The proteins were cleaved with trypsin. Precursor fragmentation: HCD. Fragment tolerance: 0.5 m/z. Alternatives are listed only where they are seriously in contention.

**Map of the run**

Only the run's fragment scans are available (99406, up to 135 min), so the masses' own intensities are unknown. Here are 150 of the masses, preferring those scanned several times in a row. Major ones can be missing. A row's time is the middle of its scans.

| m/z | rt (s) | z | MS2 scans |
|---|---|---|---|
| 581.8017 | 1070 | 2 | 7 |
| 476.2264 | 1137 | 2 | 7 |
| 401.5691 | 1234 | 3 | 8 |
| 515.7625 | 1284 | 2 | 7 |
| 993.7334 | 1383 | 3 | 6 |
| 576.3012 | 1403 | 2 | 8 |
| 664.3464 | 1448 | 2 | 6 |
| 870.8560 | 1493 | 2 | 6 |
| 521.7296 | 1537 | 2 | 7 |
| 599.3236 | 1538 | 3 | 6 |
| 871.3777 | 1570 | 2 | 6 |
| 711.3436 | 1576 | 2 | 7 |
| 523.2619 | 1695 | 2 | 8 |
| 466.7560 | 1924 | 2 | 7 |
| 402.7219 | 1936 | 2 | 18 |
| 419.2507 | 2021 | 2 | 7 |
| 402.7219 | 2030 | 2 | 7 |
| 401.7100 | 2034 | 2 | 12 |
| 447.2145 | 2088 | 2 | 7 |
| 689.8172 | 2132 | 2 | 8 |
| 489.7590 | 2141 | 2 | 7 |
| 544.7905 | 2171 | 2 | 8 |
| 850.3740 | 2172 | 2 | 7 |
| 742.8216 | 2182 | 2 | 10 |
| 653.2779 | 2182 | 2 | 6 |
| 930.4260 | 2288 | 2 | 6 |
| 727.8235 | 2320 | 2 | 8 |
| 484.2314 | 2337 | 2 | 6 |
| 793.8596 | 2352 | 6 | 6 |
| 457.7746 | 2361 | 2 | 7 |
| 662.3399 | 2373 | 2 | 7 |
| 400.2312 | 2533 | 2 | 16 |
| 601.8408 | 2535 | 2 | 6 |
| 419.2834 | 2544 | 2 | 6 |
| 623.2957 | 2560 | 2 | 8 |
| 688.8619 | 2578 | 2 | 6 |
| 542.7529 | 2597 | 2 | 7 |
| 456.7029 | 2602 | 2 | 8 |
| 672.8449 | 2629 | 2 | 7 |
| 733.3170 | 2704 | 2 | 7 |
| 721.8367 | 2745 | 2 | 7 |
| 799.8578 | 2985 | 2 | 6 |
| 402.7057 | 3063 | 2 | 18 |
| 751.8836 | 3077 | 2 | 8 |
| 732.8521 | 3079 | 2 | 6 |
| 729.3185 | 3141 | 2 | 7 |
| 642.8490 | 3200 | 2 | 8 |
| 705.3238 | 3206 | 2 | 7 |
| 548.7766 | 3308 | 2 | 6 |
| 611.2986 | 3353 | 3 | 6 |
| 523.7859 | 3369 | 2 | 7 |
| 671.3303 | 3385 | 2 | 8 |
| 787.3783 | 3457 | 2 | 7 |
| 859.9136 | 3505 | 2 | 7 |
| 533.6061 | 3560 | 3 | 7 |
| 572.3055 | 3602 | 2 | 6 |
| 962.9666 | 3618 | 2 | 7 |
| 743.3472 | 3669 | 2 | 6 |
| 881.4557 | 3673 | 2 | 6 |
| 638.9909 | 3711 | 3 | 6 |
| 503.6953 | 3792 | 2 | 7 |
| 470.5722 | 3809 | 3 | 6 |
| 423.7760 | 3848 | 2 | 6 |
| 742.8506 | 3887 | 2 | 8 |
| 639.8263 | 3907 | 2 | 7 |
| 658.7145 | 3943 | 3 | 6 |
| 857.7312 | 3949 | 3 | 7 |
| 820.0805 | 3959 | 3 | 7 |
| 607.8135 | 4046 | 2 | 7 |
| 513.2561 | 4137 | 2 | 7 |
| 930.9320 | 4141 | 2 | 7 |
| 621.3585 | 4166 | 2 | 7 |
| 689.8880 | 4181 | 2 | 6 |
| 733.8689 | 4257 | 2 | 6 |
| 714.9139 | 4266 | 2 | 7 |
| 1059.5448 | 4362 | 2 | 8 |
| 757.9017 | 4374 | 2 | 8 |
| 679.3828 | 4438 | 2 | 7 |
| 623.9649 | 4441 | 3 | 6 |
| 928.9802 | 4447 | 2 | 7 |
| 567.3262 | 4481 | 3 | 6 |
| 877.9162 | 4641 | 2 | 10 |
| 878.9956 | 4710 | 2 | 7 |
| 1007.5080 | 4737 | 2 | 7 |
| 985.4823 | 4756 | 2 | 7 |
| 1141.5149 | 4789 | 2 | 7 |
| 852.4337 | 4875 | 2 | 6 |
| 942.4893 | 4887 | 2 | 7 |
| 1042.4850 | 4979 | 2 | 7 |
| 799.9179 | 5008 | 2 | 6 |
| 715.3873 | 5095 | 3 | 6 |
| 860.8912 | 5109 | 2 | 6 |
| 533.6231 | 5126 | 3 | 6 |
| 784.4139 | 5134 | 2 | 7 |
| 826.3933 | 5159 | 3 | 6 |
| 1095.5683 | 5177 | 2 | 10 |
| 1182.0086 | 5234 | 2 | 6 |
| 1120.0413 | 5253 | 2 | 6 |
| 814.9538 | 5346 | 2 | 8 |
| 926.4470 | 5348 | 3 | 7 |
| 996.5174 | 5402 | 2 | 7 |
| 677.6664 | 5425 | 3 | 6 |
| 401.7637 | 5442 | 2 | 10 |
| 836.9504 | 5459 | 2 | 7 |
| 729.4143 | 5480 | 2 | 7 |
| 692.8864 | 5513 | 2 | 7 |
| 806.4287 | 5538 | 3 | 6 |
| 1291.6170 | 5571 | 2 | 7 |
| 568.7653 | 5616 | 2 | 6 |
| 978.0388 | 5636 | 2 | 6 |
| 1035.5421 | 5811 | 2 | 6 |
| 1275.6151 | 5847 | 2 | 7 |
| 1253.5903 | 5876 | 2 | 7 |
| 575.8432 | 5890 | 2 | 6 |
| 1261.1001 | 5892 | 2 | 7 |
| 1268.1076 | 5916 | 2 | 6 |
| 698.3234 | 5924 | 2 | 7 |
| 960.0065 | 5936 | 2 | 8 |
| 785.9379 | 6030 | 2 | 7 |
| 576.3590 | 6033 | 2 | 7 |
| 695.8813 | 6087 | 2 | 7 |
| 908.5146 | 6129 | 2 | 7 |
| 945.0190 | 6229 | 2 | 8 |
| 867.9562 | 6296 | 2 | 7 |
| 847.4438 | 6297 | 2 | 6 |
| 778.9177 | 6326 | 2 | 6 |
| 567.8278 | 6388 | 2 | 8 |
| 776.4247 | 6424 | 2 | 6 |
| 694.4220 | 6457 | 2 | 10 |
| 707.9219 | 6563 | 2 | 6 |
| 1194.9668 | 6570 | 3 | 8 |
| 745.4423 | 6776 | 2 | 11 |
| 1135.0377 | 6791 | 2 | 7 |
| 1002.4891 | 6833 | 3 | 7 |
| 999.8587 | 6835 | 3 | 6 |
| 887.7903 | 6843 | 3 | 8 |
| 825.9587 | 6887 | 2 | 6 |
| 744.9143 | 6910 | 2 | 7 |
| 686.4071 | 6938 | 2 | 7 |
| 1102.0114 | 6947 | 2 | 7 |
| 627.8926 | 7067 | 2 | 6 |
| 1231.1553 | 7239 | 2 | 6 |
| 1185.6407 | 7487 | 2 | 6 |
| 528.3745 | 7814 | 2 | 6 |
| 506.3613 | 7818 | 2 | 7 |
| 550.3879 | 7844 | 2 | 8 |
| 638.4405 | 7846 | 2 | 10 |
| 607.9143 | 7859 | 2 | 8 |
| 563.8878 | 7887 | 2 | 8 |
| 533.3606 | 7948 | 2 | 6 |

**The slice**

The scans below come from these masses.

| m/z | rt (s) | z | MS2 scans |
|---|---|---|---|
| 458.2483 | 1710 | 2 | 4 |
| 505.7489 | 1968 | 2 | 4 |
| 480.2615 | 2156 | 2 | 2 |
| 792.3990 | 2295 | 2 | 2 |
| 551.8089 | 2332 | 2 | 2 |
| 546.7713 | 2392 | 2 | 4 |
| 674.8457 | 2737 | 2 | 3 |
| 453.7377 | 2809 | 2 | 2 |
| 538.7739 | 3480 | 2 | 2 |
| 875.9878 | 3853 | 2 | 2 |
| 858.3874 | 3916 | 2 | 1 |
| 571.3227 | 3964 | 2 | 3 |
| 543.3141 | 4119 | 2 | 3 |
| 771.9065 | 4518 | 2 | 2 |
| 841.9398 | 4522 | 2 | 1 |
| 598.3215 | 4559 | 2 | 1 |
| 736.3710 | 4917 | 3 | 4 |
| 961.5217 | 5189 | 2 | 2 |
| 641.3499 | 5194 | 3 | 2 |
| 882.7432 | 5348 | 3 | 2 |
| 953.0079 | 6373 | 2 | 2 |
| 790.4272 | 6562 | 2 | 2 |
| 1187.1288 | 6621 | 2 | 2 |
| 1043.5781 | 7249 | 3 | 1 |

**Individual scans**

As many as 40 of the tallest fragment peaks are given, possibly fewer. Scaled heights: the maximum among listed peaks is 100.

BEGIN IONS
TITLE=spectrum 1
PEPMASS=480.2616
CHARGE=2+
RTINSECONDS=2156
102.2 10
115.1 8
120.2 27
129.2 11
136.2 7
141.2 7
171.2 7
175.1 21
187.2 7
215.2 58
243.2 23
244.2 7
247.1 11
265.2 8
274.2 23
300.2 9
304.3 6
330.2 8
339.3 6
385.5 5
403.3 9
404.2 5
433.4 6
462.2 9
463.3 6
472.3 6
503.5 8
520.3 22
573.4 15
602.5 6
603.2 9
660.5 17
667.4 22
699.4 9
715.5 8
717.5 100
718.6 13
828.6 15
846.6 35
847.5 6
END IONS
Hits:
#1 LEGSGIEVR [99%]
Peaks accounted for: 175.1 is y1; 215.2 is a2; 243.2 is b2; 274.2 is y2; 300.2 is b3; 403.3 is y3; 573.4 is y5; 660.5 is y6; 699.4 is y7-H2O; 717.5 is y7; 718.6 is y7 13C; 846.6 is y8; 847.5 is y8 13C

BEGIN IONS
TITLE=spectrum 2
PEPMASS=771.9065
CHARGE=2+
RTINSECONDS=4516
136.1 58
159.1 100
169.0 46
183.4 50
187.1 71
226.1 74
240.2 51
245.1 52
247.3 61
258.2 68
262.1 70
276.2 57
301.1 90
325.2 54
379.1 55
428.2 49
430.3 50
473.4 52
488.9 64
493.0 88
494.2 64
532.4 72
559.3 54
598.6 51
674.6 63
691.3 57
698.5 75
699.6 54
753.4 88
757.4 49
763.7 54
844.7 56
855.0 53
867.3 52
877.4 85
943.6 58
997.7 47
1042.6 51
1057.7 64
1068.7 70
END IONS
Hits:
#1 GGWEAVRPFGPLEK [99%]
Peaks accounted for: 159.1 is immonium W; 276.2 is y2; 301.1 is b3; 430.3 is b4; 943.6 is y8; 1042.6 is y9; 1057.7 is b10

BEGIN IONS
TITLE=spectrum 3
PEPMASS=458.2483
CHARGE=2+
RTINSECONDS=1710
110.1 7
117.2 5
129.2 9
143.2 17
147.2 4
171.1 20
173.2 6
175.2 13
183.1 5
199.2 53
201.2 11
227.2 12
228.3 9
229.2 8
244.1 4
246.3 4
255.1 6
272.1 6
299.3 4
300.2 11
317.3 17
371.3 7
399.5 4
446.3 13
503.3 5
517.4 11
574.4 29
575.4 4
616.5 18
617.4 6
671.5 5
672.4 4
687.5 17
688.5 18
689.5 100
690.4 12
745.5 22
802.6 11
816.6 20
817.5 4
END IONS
Hits:
#1 LIDGAEAAR [99%]
Peaks accounted for: 175.2 is y1; 199.2 is a2; 227.2 is b2; 246.3 is y2; 299.3 is y3-H2O; 300.2 is y3-NH3; 317.3 is y3; 399.5 is b4; 446.3 is y4; 517.4 is y5; 574.4 is y6; 575.4 is y6 13C; 671.5 is y7-H2O; 689.5 is y7; 690.4 is y7 13C; 802.6 is y8

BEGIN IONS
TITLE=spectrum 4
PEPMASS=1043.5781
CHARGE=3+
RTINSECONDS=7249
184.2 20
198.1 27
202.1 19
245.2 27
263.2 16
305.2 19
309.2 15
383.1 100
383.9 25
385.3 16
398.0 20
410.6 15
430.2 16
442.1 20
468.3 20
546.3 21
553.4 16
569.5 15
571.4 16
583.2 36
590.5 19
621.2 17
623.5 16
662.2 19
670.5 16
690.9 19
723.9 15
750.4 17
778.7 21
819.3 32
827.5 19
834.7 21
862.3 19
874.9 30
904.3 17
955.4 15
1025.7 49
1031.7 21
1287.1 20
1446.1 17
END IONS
Hits: unidentified

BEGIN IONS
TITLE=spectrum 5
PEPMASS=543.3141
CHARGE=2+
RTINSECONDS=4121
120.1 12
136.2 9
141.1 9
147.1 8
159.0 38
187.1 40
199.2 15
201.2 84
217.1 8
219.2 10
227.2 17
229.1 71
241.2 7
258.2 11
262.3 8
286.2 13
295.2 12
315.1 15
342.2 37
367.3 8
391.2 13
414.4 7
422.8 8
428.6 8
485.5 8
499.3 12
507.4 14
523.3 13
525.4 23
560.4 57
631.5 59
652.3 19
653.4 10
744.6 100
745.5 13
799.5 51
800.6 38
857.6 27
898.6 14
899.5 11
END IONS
Hits:
#1 DLILAGADAVK [99%]
Peaks accounted for: 147.1 is y1; 201.2 is a2; 229.1 is b2; 342.2 is b3; 414.4 is y4-H2O; 560.4 is y6; 631.5 is y7; 744.6 is y8; 745.5 is y8 13C; 857.6 is y9

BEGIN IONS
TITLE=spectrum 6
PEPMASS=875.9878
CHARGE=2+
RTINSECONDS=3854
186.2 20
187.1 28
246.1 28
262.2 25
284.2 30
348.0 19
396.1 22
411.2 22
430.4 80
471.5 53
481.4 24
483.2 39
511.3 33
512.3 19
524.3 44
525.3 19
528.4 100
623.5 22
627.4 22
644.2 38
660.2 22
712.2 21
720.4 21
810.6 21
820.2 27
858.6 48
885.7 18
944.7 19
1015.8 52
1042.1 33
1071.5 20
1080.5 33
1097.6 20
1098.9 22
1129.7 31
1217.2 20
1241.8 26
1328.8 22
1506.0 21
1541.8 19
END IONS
Hits:
#1 LPQGQVLASETVGPAVGK [90%]
Peaks accounted for: 186.2 is y2-H2O; 187.1 is y2-NH3; 396.1 is b4; 471.5 is y5; 524.3 is b5; 525.3 is b5 13C; 528.4 is y6; 623.5 is b6; 627.4 is y7; 810.6 is y17-H2O++; 944.7 is y10; 1015.8 is y11

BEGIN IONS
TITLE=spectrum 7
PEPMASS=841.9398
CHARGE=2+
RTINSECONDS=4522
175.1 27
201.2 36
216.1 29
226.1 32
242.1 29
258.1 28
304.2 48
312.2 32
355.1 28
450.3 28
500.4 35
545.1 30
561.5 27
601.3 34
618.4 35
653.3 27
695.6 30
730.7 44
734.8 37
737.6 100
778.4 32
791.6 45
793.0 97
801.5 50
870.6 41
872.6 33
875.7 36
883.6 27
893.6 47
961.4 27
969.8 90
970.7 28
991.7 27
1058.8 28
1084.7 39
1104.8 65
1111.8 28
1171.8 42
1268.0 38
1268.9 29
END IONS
Hits:
#1 [+42.0106]-TAPLSSDPAAGAVAVSAR [99%]
Peaks accounted for: 175.1 is y1; 312.2 is b3; 730.7 is y8; 801.5 is y9; 872.6 is y10; 969.8 is y11; 970.7 is y11 13C; 1084.7 is y12; 1171.8 is y13

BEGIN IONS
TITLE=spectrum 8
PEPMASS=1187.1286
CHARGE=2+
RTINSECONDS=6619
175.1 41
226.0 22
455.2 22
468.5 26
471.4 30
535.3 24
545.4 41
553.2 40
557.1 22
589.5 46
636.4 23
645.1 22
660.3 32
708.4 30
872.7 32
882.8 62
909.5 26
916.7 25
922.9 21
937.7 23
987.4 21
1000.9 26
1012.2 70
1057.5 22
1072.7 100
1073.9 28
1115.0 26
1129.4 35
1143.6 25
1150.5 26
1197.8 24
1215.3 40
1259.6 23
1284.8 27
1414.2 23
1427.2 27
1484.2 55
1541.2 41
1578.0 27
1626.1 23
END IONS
Hits:
#1 SSFVNALLGAQVLPEGVTPTTDR selected as M+1 [65%]
Peaks accounted for: 175.1 is b2 or y1; 535.3 is b5; 589.5 is y5; 872.7 is b9-NH3; 1072.7 is y10; 1143.6 is y22++; 1284.8 is y12; 1484.2 is y14; 1541.2 is y15

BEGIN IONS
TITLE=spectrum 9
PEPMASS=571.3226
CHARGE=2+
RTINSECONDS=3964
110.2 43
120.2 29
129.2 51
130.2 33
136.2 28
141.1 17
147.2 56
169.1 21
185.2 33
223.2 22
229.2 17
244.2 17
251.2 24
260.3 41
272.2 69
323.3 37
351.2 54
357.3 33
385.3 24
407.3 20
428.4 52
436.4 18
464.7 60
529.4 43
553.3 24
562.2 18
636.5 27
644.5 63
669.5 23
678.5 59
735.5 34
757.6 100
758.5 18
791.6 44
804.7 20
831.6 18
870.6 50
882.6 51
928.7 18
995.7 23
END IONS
Hits:
#1 GGVHIGDVFLK [99%]
Peaks accounted for: 110.2 is immonium H; 120.2 is immonium F; 129.2 is y1-H2O; 147.2 is y1; 260.3 is y2; 323.3 is a4; 351.2 is b4; 407.3 is y3; 436.4 is a5; 562.2 is prec-H2O++; 636.5 is b7; 678.5 is y6; 735.5 is b8; 791.6 is y7; 882.6 is b9; 928.7 is y8; 995.7 is b10

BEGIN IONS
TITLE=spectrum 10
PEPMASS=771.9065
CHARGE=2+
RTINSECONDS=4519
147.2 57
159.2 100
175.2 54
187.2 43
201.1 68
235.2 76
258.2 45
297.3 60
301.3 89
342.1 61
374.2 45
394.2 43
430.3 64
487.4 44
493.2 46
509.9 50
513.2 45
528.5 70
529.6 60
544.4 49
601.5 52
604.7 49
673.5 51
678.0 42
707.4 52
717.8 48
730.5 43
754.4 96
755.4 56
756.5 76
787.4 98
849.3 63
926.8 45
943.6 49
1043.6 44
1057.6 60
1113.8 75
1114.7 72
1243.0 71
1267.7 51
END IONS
The same precursor as scan 2 and at about the same time. The peaks in common include scan 2's b3, b4, b10 and y8.
Hits:
#1 GGWEAVRPFGPLEK [99%]
Peaks accounted for: 147.2 is y1; 159.2 is immonium W; 301.3 is b3; 430.3 is b4; 756.5 is b7; 787.4 is y7; 943.6 is y8; 1057.6 is b10; 1113.8 is y10; 1243.0 is y11; 1267.7 is b12

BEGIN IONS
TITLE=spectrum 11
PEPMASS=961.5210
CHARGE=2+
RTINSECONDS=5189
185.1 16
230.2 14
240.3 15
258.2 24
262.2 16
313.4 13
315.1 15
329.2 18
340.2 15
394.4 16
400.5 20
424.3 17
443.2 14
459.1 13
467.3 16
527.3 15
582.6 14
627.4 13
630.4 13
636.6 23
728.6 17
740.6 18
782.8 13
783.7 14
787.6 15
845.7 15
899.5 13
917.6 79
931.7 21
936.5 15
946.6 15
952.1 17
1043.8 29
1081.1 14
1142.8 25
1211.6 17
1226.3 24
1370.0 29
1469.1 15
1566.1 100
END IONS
Hits:
#1 QEVPVGAVVLNADGEIVGR [90%]
Peaks accounted for: 230.2 is a2; 240.3 is b2-H2O; 258.2 is b2; 313.4 is y3-H2O; 329.2 is a3; 340.2 is b3-NH3; 582.6 is a6; 630.4 is y6; 728.6 is y7-NH3; 783.7 is y16++; 1043.8 is y10; 1142.8 is y11; 1370.0 is y14; 1469.1 is y15; 1566.1 is y16

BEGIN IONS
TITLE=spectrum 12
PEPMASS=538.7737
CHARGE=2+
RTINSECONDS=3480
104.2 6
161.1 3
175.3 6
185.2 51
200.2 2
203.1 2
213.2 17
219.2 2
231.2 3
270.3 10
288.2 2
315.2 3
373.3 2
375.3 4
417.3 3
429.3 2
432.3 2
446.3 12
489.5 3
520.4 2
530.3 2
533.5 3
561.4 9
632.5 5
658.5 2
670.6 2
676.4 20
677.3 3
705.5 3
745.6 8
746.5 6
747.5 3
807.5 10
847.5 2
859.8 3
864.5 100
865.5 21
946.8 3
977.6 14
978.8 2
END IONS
Hits:
#1 VLGMDDASIR [99%]
Peaks accounted for: 104.2 is immonium M; 175.3 is y1; 185.2 is a2; 213.2 is b2; 270.3 is b3; 288.2 is y2; 373.3 is a4; 375.3 is y3; 429.3 is y4-NH3; 446.3 is y4; 489.5 is y9++; 561.4 is y5; 658.5 is y6-H2O; 676.4 is y6; 677.3 is y6 13C; 807.5 is y7; 847.5 is y8-NH3; 864.5 is y8; 865.5 is y8 13C; 977.6 is y9; 978.8 is y9 13C

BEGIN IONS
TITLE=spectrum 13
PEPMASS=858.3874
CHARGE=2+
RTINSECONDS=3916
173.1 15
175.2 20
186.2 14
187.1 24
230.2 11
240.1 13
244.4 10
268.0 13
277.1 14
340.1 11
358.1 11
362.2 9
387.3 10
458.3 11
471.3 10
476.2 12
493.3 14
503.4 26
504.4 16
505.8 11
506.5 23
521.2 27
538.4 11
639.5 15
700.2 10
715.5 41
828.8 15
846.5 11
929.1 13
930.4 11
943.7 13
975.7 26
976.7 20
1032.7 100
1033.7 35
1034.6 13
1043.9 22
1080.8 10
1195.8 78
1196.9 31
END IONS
Hits:
#1 DGANYYGPYPDASAVR [99%]
Peaks accounted for: 173.1 is b2; 175.2 is y1; 358.1 is b4; 493.3 is a5; 503.4 is y5; 521.2 is b5; 715.5 is y7; 975.7 is y9; 976.7 is y9 13C; 1032.7 is y10; 1033.7 is y10 13C; 1195.8 is y11; 1196.9 is y11 13C

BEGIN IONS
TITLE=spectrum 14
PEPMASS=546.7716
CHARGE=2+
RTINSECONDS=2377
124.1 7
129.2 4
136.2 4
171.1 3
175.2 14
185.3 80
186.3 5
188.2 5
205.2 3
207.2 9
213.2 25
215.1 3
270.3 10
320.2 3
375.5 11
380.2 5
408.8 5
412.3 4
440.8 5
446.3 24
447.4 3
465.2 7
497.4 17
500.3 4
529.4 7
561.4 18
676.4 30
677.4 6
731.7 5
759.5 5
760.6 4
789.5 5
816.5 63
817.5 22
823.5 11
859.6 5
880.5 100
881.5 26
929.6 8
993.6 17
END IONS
Compared with scan 12, this peptide measures about 16.00 Da heavier. Recurring here: that scan's b2, b3, y1, y3, y4, y5 and y6. Moved by the same mass, divided by the ion's charge: that scan's y7 to 823.5, y8 to 880.5, y9 to 993.6, y9++ to 497.4.
Hits:
#1 VLGM[+15.9949]DDASIR [99%]
Peaks accounted for: 175.2 is y1; 185.3 is a2; 213.2 is b2; 270.3 is b3; 375.5 is y3; 412.3 is y7++; 440.8 is y8++; 446.3 is y4; 447.4 is y4 13C; 497.4 is y9++; 561.4 is y5; 676.4 is y6; 677.4 is y6 13C; 823.5 is y7; 880.5 is y8; 881.5 is y8 13C; 993.6 is y9

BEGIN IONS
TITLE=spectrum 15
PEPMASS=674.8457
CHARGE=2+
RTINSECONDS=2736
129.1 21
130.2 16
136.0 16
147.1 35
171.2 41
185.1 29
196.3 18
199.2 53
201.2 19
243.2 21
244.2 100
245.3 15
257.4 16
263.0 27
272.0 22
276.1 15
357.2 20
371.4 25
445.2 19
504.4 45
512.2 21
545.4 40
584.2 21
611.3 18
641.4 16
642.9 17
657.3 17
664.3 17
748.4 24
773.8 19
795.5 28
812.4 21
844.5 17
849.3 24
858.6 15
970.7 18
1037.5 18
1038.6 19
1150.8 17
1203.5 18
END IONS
Hits:
#1 VVLNQSYGPDTR [99%]
Peaks accounted for: 136.0 is immonium Y; 171.2 is a2; 199.2 is b2; 276.1 is y2; 545.4 is y5; 641.4 is b6; 795.5 is y7; 844.5 is b8-NH3; 1037.5 is y9; 1150.8 is y10

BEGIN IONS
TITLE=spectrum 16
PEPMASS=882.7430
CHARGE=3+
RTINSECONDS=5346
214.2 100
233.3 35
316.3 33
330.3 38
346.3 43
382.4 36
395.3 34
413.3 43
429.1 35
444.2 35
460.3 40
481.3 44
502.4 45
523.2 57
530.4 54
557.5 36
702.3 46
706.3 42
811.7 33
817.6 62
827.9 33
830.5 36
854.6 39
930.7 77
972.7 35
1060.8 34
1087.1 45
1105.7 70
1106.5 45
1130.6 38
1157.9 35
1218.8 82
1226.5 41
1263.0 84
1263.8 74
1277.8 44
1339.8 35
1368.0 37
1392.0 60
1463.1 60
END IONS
Hits:
#1 SDDRLDVEEAAQVLDEDHYGLEK [90%]
Peaks accounted for: 702.3 is b6; 930.7 is b8; 1087.1 is y19++; 1105.7 is y9; 1106.5 is y9 13C; 1130.6 is b10; 1218.8 is y10

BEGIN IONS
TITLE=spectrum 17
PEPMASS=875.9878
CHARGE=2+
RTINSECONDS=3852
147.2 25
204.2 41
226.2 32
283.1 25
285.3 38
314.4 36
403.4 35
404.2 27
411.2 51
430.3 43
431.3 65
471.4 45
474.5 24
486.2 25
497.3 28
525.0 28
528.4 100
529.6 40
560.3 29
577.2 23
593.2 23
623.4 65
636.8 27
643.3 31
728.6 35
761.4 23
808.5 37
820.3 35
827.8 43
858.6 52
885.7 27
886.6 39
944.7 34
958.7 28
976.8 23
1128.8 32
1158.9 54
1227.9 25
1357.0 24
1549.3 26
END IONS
Same precursor as scan 6 and at about the same time. The peaks in common include that scan's b6, y5, y6 and y10.
Hits:
#1 LPQGQVLASETVGPAVGK [90%]
Peaks accounted for: 147.2 is y1; 204.2 is y2; 285.3 is y3-H2O; 471.4 is y5; 528.4 is y6; 623.4 is b6; 728.6 is y8; 944.7 is y10; 1128.8 is y12; 1227.9 is y13

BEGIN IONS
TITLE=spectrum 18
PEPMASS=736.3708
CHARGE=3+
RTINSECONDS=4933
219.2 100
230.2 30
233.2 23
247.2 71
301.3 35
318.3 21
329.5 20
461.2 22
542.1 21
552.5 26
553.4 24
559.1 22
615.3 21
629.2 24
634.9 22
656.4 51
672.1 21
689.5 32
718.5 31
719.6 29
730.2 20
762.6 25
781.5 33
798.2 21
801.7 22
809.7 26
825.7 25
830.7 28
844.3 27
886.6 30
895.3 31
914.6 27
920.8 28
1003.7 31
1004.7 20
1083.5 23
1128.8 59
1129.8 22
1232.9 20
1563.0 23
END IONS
Hits:
#1 FVATQVSDQDISNIHEYLK [99%]
Peaks accounted for: 219.2 is a2; 247.2 is b2; 318.3 is b3; 552.5 is y4; 559.1 is y9++; 689.5 is y5; 781.5 is y13++; 895.3 is y15++; 1003.7 is y8; 1004.7 is y8 13C

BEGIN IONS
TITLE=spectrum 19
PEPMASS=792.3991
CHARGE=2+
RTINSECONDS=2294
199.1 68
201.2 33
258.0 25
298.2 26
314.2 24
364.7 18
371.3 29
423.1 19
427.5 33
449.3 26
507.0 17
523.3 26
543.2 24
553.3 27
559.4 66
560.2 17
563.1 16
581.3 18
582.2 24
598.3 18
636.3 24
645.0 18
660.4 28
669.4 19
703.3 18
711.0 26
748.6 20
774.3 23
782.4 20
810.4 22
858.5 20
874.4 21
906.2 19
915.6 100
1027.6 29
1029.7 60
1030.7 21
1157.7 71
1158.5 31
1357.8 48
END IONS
Hits: no peptide assigned

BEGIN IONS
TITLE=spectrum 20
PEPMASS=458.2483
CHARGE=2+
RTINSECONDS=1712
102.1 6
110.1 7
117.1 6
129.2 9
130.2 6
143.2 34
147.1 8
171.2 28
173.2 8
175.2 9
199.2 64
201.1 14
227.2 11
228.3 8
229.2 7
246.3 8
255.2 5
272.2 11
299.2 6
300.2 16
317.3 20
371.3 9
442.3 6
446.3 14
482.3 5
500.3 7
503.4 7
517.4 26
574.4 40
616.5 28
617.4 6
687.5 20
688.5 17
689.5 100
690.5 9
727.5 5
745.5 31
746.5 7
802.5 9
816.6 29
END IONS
Same precursor as scan 3 and at about the same time. The peaks in common include scan 3's y1, y2, y3, y4, y5, y6, y7 and y8.
Hits:
#1 LIDGAEAAR [99%]
Peaks accounted for: 175.2 is y1; 199.2 is a2; 227.2 is b2; 246.3 is y2; 299.2 is y3-H2O; 300.2 is y3-NH3; 317.3 is y3; 442.3 is a5; 446.3 is y4; 500.3 is y5-NH3; 517.4 is y5; 574.4 is y6; 689.5 is y7; 690.5 is y7 13C; 802.5 is y8

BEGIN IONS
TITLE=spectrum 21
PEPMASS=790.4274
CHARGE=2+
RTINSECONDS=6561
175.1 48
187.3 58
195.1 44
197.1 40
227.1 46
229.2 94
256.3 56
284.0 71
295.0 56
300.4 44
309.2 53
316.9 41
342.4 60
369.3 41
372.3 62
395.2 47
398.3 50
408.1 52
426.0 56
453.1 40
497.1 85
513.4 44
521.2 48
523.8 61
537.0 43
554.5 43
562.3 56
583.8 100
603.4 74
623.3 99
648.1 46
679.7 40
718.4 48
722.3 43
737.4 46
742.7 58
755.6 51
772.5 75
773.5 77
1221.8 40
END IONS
Hits: unknown

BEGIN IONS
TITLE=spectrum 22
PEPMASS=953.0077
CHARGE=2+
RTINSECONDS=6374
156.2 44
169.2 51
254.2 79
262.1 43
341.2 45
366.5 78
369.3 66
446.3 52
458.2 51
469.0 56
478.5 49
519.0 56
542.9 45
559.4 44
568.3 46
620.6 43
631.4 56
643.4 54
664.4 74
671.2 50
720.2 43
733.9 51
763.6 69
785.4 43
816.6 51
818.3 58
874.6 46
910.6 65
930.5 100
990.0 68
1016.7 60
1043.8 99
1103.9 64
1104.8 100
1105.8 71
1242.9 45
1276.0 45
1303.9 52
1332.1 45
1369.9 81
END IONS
Hits:
#1 [-17.0265]-QEVPVGAVVLNADGEIVGR [90%]
Peaks accounted for: 664.4 is b7; 763.6 is b8; 816.6 is y8; 930.5 is y9; 1043.8 is y10; 1369.9 is y14

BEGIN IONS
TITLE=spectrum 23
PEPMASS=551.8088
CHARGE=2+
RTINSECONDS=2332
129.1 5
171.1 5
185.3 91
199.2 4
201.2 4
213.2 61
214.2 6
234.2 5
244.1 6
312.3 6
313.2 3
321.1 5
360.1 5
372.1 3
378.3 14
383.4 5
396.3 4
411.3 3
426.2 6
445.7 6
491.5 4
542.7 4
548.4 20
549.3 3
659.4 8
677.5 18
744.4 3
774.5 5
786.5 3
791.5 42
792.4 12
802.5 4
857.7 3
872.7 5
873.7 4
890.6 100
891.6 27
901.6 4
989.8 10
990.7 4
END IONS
Hits:
#1 IVVNEGLGSSK [99%]
Peaks accounted for: 129.1 is y1-H2O; 185.3 is a2; 213.2 is b2; 234.2 is y2; 312.3 is b3; 378.3 is y4; 396.3 is y8++; 491.5 is y5; 548.4 is y6; 549.3 is y6 13C; 659.4 is y7-H2O; 677.5 is y7; 774.5 is y8-NH3; 791.5 is y8; 792.4 is y8 13C; 872.7 is y9-H2O; 890.6 is y9; 891.6 is y9 13C; 989.8 is y10; 990.7 is y10 13C

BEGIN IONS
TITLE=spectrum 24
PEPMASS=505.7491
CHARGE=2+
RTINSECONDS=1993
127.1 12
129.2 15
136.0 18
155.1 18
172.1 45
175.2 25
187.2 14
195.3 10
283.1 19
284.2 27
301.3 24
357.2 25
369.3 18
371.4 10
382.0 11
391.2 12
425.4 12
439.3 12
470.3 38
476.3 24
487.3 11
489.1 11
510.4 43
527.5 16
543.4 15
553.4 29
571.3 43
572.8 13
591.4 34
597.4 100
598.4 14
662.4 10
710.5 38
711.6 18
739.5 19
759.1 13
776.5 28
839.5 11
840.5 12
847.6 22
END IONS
Hits:
#1 GNELSATYR [99%]
Peaks accounted for: 155.1 is b2-NH3; 172.1 is b2; 175.2 is y1; 283.1 is b3-H2O; 284.2 is b3-NH3; 301.3 is b3; 439.3 is y3; 510.4 is y4; 597.4 is y5; 598.4 is y5 13C; 710.5 is y6; 711.6 is y6 13C; 839.5 is y7

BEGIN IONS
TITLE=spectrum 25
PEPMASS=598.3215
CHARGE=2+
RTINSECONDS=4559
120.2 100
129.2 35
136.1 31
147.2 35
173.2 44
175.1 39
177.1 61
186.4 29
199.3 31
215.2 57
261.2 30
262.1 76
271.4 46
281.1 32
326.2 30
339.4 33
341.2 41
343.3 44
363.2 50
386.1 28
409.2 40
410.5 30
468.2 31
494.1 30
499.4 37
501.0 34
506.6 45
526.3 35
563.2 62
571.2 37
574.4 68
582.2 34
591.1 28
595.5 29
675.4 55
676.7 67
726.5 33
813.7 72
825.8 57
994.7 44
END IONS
Hits: unknown

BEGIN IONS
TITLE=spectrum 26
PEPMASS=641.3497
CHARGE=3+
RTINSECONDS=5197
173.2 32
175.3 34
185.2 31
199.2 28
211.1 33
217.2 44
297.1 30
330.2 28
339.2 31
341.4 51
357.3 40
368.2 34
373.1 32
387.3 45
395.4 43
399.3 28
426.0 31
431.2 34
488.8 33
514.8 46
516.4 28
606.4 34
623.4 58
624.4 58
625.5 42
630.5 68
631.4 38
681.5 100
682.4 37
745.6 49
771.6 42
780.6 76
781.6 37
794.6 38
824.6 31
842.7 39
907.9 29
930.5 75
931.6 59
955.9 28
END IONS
Against scan 22, this peptide measures about 17.03 Da heavier. The peaks in common include scan 22's y9. Shifted by that mass: that scan's b7 to 681.5, b8 to 780.6.
Hits:
#1 QEVPVGAVVLNADGEIVGR [90%]
Peaks accounted for: 175.3 is y1; 357.3 is b3; 630.5 is y6; 681.5 is b7; 682.4 is b7 13C; 745.6 is y7; 780.6 is b8; 781.6 is b8 13C; 930.5 is y9

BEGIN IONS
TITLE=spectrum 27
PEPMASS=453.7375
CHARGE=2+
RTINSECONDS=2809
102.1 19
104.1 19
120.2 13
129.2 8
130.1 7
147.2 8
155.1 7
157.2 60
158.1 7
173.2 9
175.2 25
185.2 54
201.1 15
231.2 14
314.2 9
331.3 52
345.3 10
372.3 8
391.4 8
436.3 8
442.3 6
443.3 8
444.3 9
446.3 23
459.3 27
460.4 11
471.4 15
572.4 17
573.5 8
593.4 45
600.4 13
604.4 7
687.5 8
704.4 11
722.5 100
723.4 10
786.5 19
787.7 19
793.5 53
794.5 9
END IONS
Hits:
#1 LAEFDGVR [99%]
Peaks accounted for: 120.2 is immonium F; 157.2 is a2; 175.2 is y1; 185.2 is b2; 314.2 is b3; 331.3 is y3; 443.3 is b4-H2O; 446.3 is y4; 593.4 is y5; 704.4 is y6-H2O or a7; 722.5 is y6; 723.4 is y6 13C; 793.5 is y7; 794.5 is y7 13C

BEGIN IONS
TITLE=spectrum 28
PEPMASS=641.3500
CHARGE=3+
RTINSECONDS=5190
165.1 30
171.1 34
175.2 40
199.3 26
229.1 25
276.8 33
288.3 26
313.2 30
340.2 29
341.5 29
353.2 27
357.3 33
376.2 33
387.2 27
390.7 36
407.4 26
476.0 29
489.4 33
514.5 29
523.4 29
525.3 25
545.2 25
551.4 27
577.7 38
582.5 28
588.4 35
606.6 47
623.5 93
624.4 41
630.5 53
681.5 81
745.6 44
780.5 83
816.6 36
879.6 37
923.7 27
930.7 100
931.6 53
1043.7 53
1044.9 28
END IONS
Same precursor as scan 26 and at about the same time. Recurring here: that scan's b3, b7, b8, y1, y6, y7 and y9.
Hits:
#1 QEVPVGAVVLNADGEIVGR [99%]
Peaks accounted for: 175.2 is y1; 340.2 is b3-NH3; 341.5 is b7++; 357.3 is b3; 545.2 is b11-H2O++; 582.5 is a6; 630.5 is y6; 681.5 is b7; 745.6 is y7; 780.5 is b8; 816.6 is y8; 879.6 is b9; 930.7 is y9; 931.6 is y9 13C; 1043.7 is y10; 1044.9 is y10 13C

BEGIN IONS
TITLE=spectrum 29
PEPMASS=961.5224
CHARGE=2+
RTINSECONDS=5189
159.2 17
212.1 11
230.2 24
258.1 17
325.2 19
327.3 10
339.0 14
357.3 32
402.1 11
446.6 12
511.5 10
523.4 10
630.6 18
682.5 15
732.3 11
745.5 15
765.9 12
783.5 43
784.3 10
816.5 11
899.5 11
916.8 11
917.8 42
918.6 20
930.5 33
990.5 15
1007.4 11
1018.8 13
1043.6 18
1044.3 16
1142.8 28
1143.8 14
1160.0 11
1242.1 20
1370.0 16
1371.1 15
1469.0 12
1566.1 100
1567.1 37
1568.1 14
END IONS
Same neutral mass as scan 28, in a different charge state and at about the same time. Recurring here: scan 28's b3, y6, y7, y8, y9 and y10.
Hits:
#1 QEVPVGAVVLNADGEIVGR [99%]
Peaks accounted for: 230.2 is a2; 258.1 is b2; 357.3 is b3; 630.6 is y6; 745.5 is y7; 783.5 is y16++; 816.5 is y8; 930.5 is y9; 1043.6 is y10; 1142.8 is y11; 1143.8 is y11 13C; 1370.0 is y14; 1371.1 is y14 13C; 1469.0 is y15; 1566.1 is y16; 1567.1 is y16 13C

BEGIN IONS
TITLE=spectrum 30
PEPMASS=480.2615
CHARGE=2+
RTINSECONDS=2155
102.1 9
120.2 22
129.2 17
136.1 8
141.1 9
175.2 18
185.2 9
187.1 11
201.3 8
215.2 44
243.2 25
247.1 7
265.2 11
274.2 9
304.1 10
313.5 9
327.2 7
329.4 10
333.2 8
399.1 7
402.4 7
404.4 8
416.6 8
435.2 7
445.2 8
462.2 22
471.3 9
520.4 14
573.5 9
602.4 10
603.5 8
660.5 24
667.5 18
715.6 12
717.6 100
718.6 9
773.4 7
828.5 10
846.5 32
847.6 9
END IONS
Same precursor as scan 1 and at about the same time. Shared peaks include that scan's b2, y1, y2, y5, y6, y7 and y8.
Hits:
#1 LEGSGIEVR [99%]
Peaks accounted for: 175.2 is y1; 215.2 is a2; 243.2 is b2; 274.2 is y2; 471.3 is prec-H2O++; 573.5 is y5; 660.5 is y6; 717.6 is y7; 718.6 is y7 13C; 846.5 is y8; 847.6 is y8 13C

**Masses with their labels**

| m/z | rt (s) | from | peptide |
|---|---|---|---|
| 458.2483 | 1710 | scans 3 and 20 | LIDGAEAAR |
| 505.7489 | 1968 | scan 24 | GNELSATYR |
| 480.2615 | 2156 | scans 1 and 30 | LEGSGIEVR |
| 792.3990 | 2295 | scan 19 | not assigned |
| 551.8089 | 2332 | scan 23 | IVVNEGLGSSK |
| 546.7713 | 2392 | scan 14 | VLGM[+15.9949]DDASIR |
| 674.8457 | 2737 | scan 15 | VVLNQSYGPDTR |
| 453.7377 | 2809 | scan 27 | LAEFDGVR |
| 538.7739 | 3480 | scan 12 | VLGMDDASIR |
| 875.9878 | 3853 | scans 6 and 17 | LPQGQVLASETVGPAVGK |
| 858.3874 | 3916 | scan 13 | DGANYYGPYPDASAVR |
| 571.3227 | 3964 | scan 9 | GGVHIGDVFLK |
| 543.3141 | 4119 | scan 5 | DLILAGADAVK |
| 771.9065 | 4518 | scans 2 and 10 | GGWEAVRPFGPLEK |
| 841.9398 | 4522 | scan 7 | [+42.0106]-TAPLSSDPAAGAVAVSAR |
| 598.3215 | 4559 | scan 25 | not assigned |
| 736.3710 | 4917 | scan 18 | FVATQVSDQDISNIHEYLK |
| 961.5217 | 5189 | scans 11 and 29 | QEVPVGAVVLNADGEIVGR |
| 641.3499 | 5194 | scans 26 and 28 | QEVPVGAVVLNADGEIVGR |
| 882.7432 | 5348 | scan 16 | SDDRLDVEEAAQVLDEDHYGLEK |
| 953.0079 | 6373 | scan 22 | [-17.0265]-QEVPVGAVVLNADGEIVGR |
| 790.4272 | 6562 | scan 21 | not assigned |
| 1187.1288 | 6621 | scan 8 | SSFVNALLGAQVLPEGVTPTTDR selected as M+1 (uncertain) |
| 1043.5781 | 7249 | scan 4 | not assigned |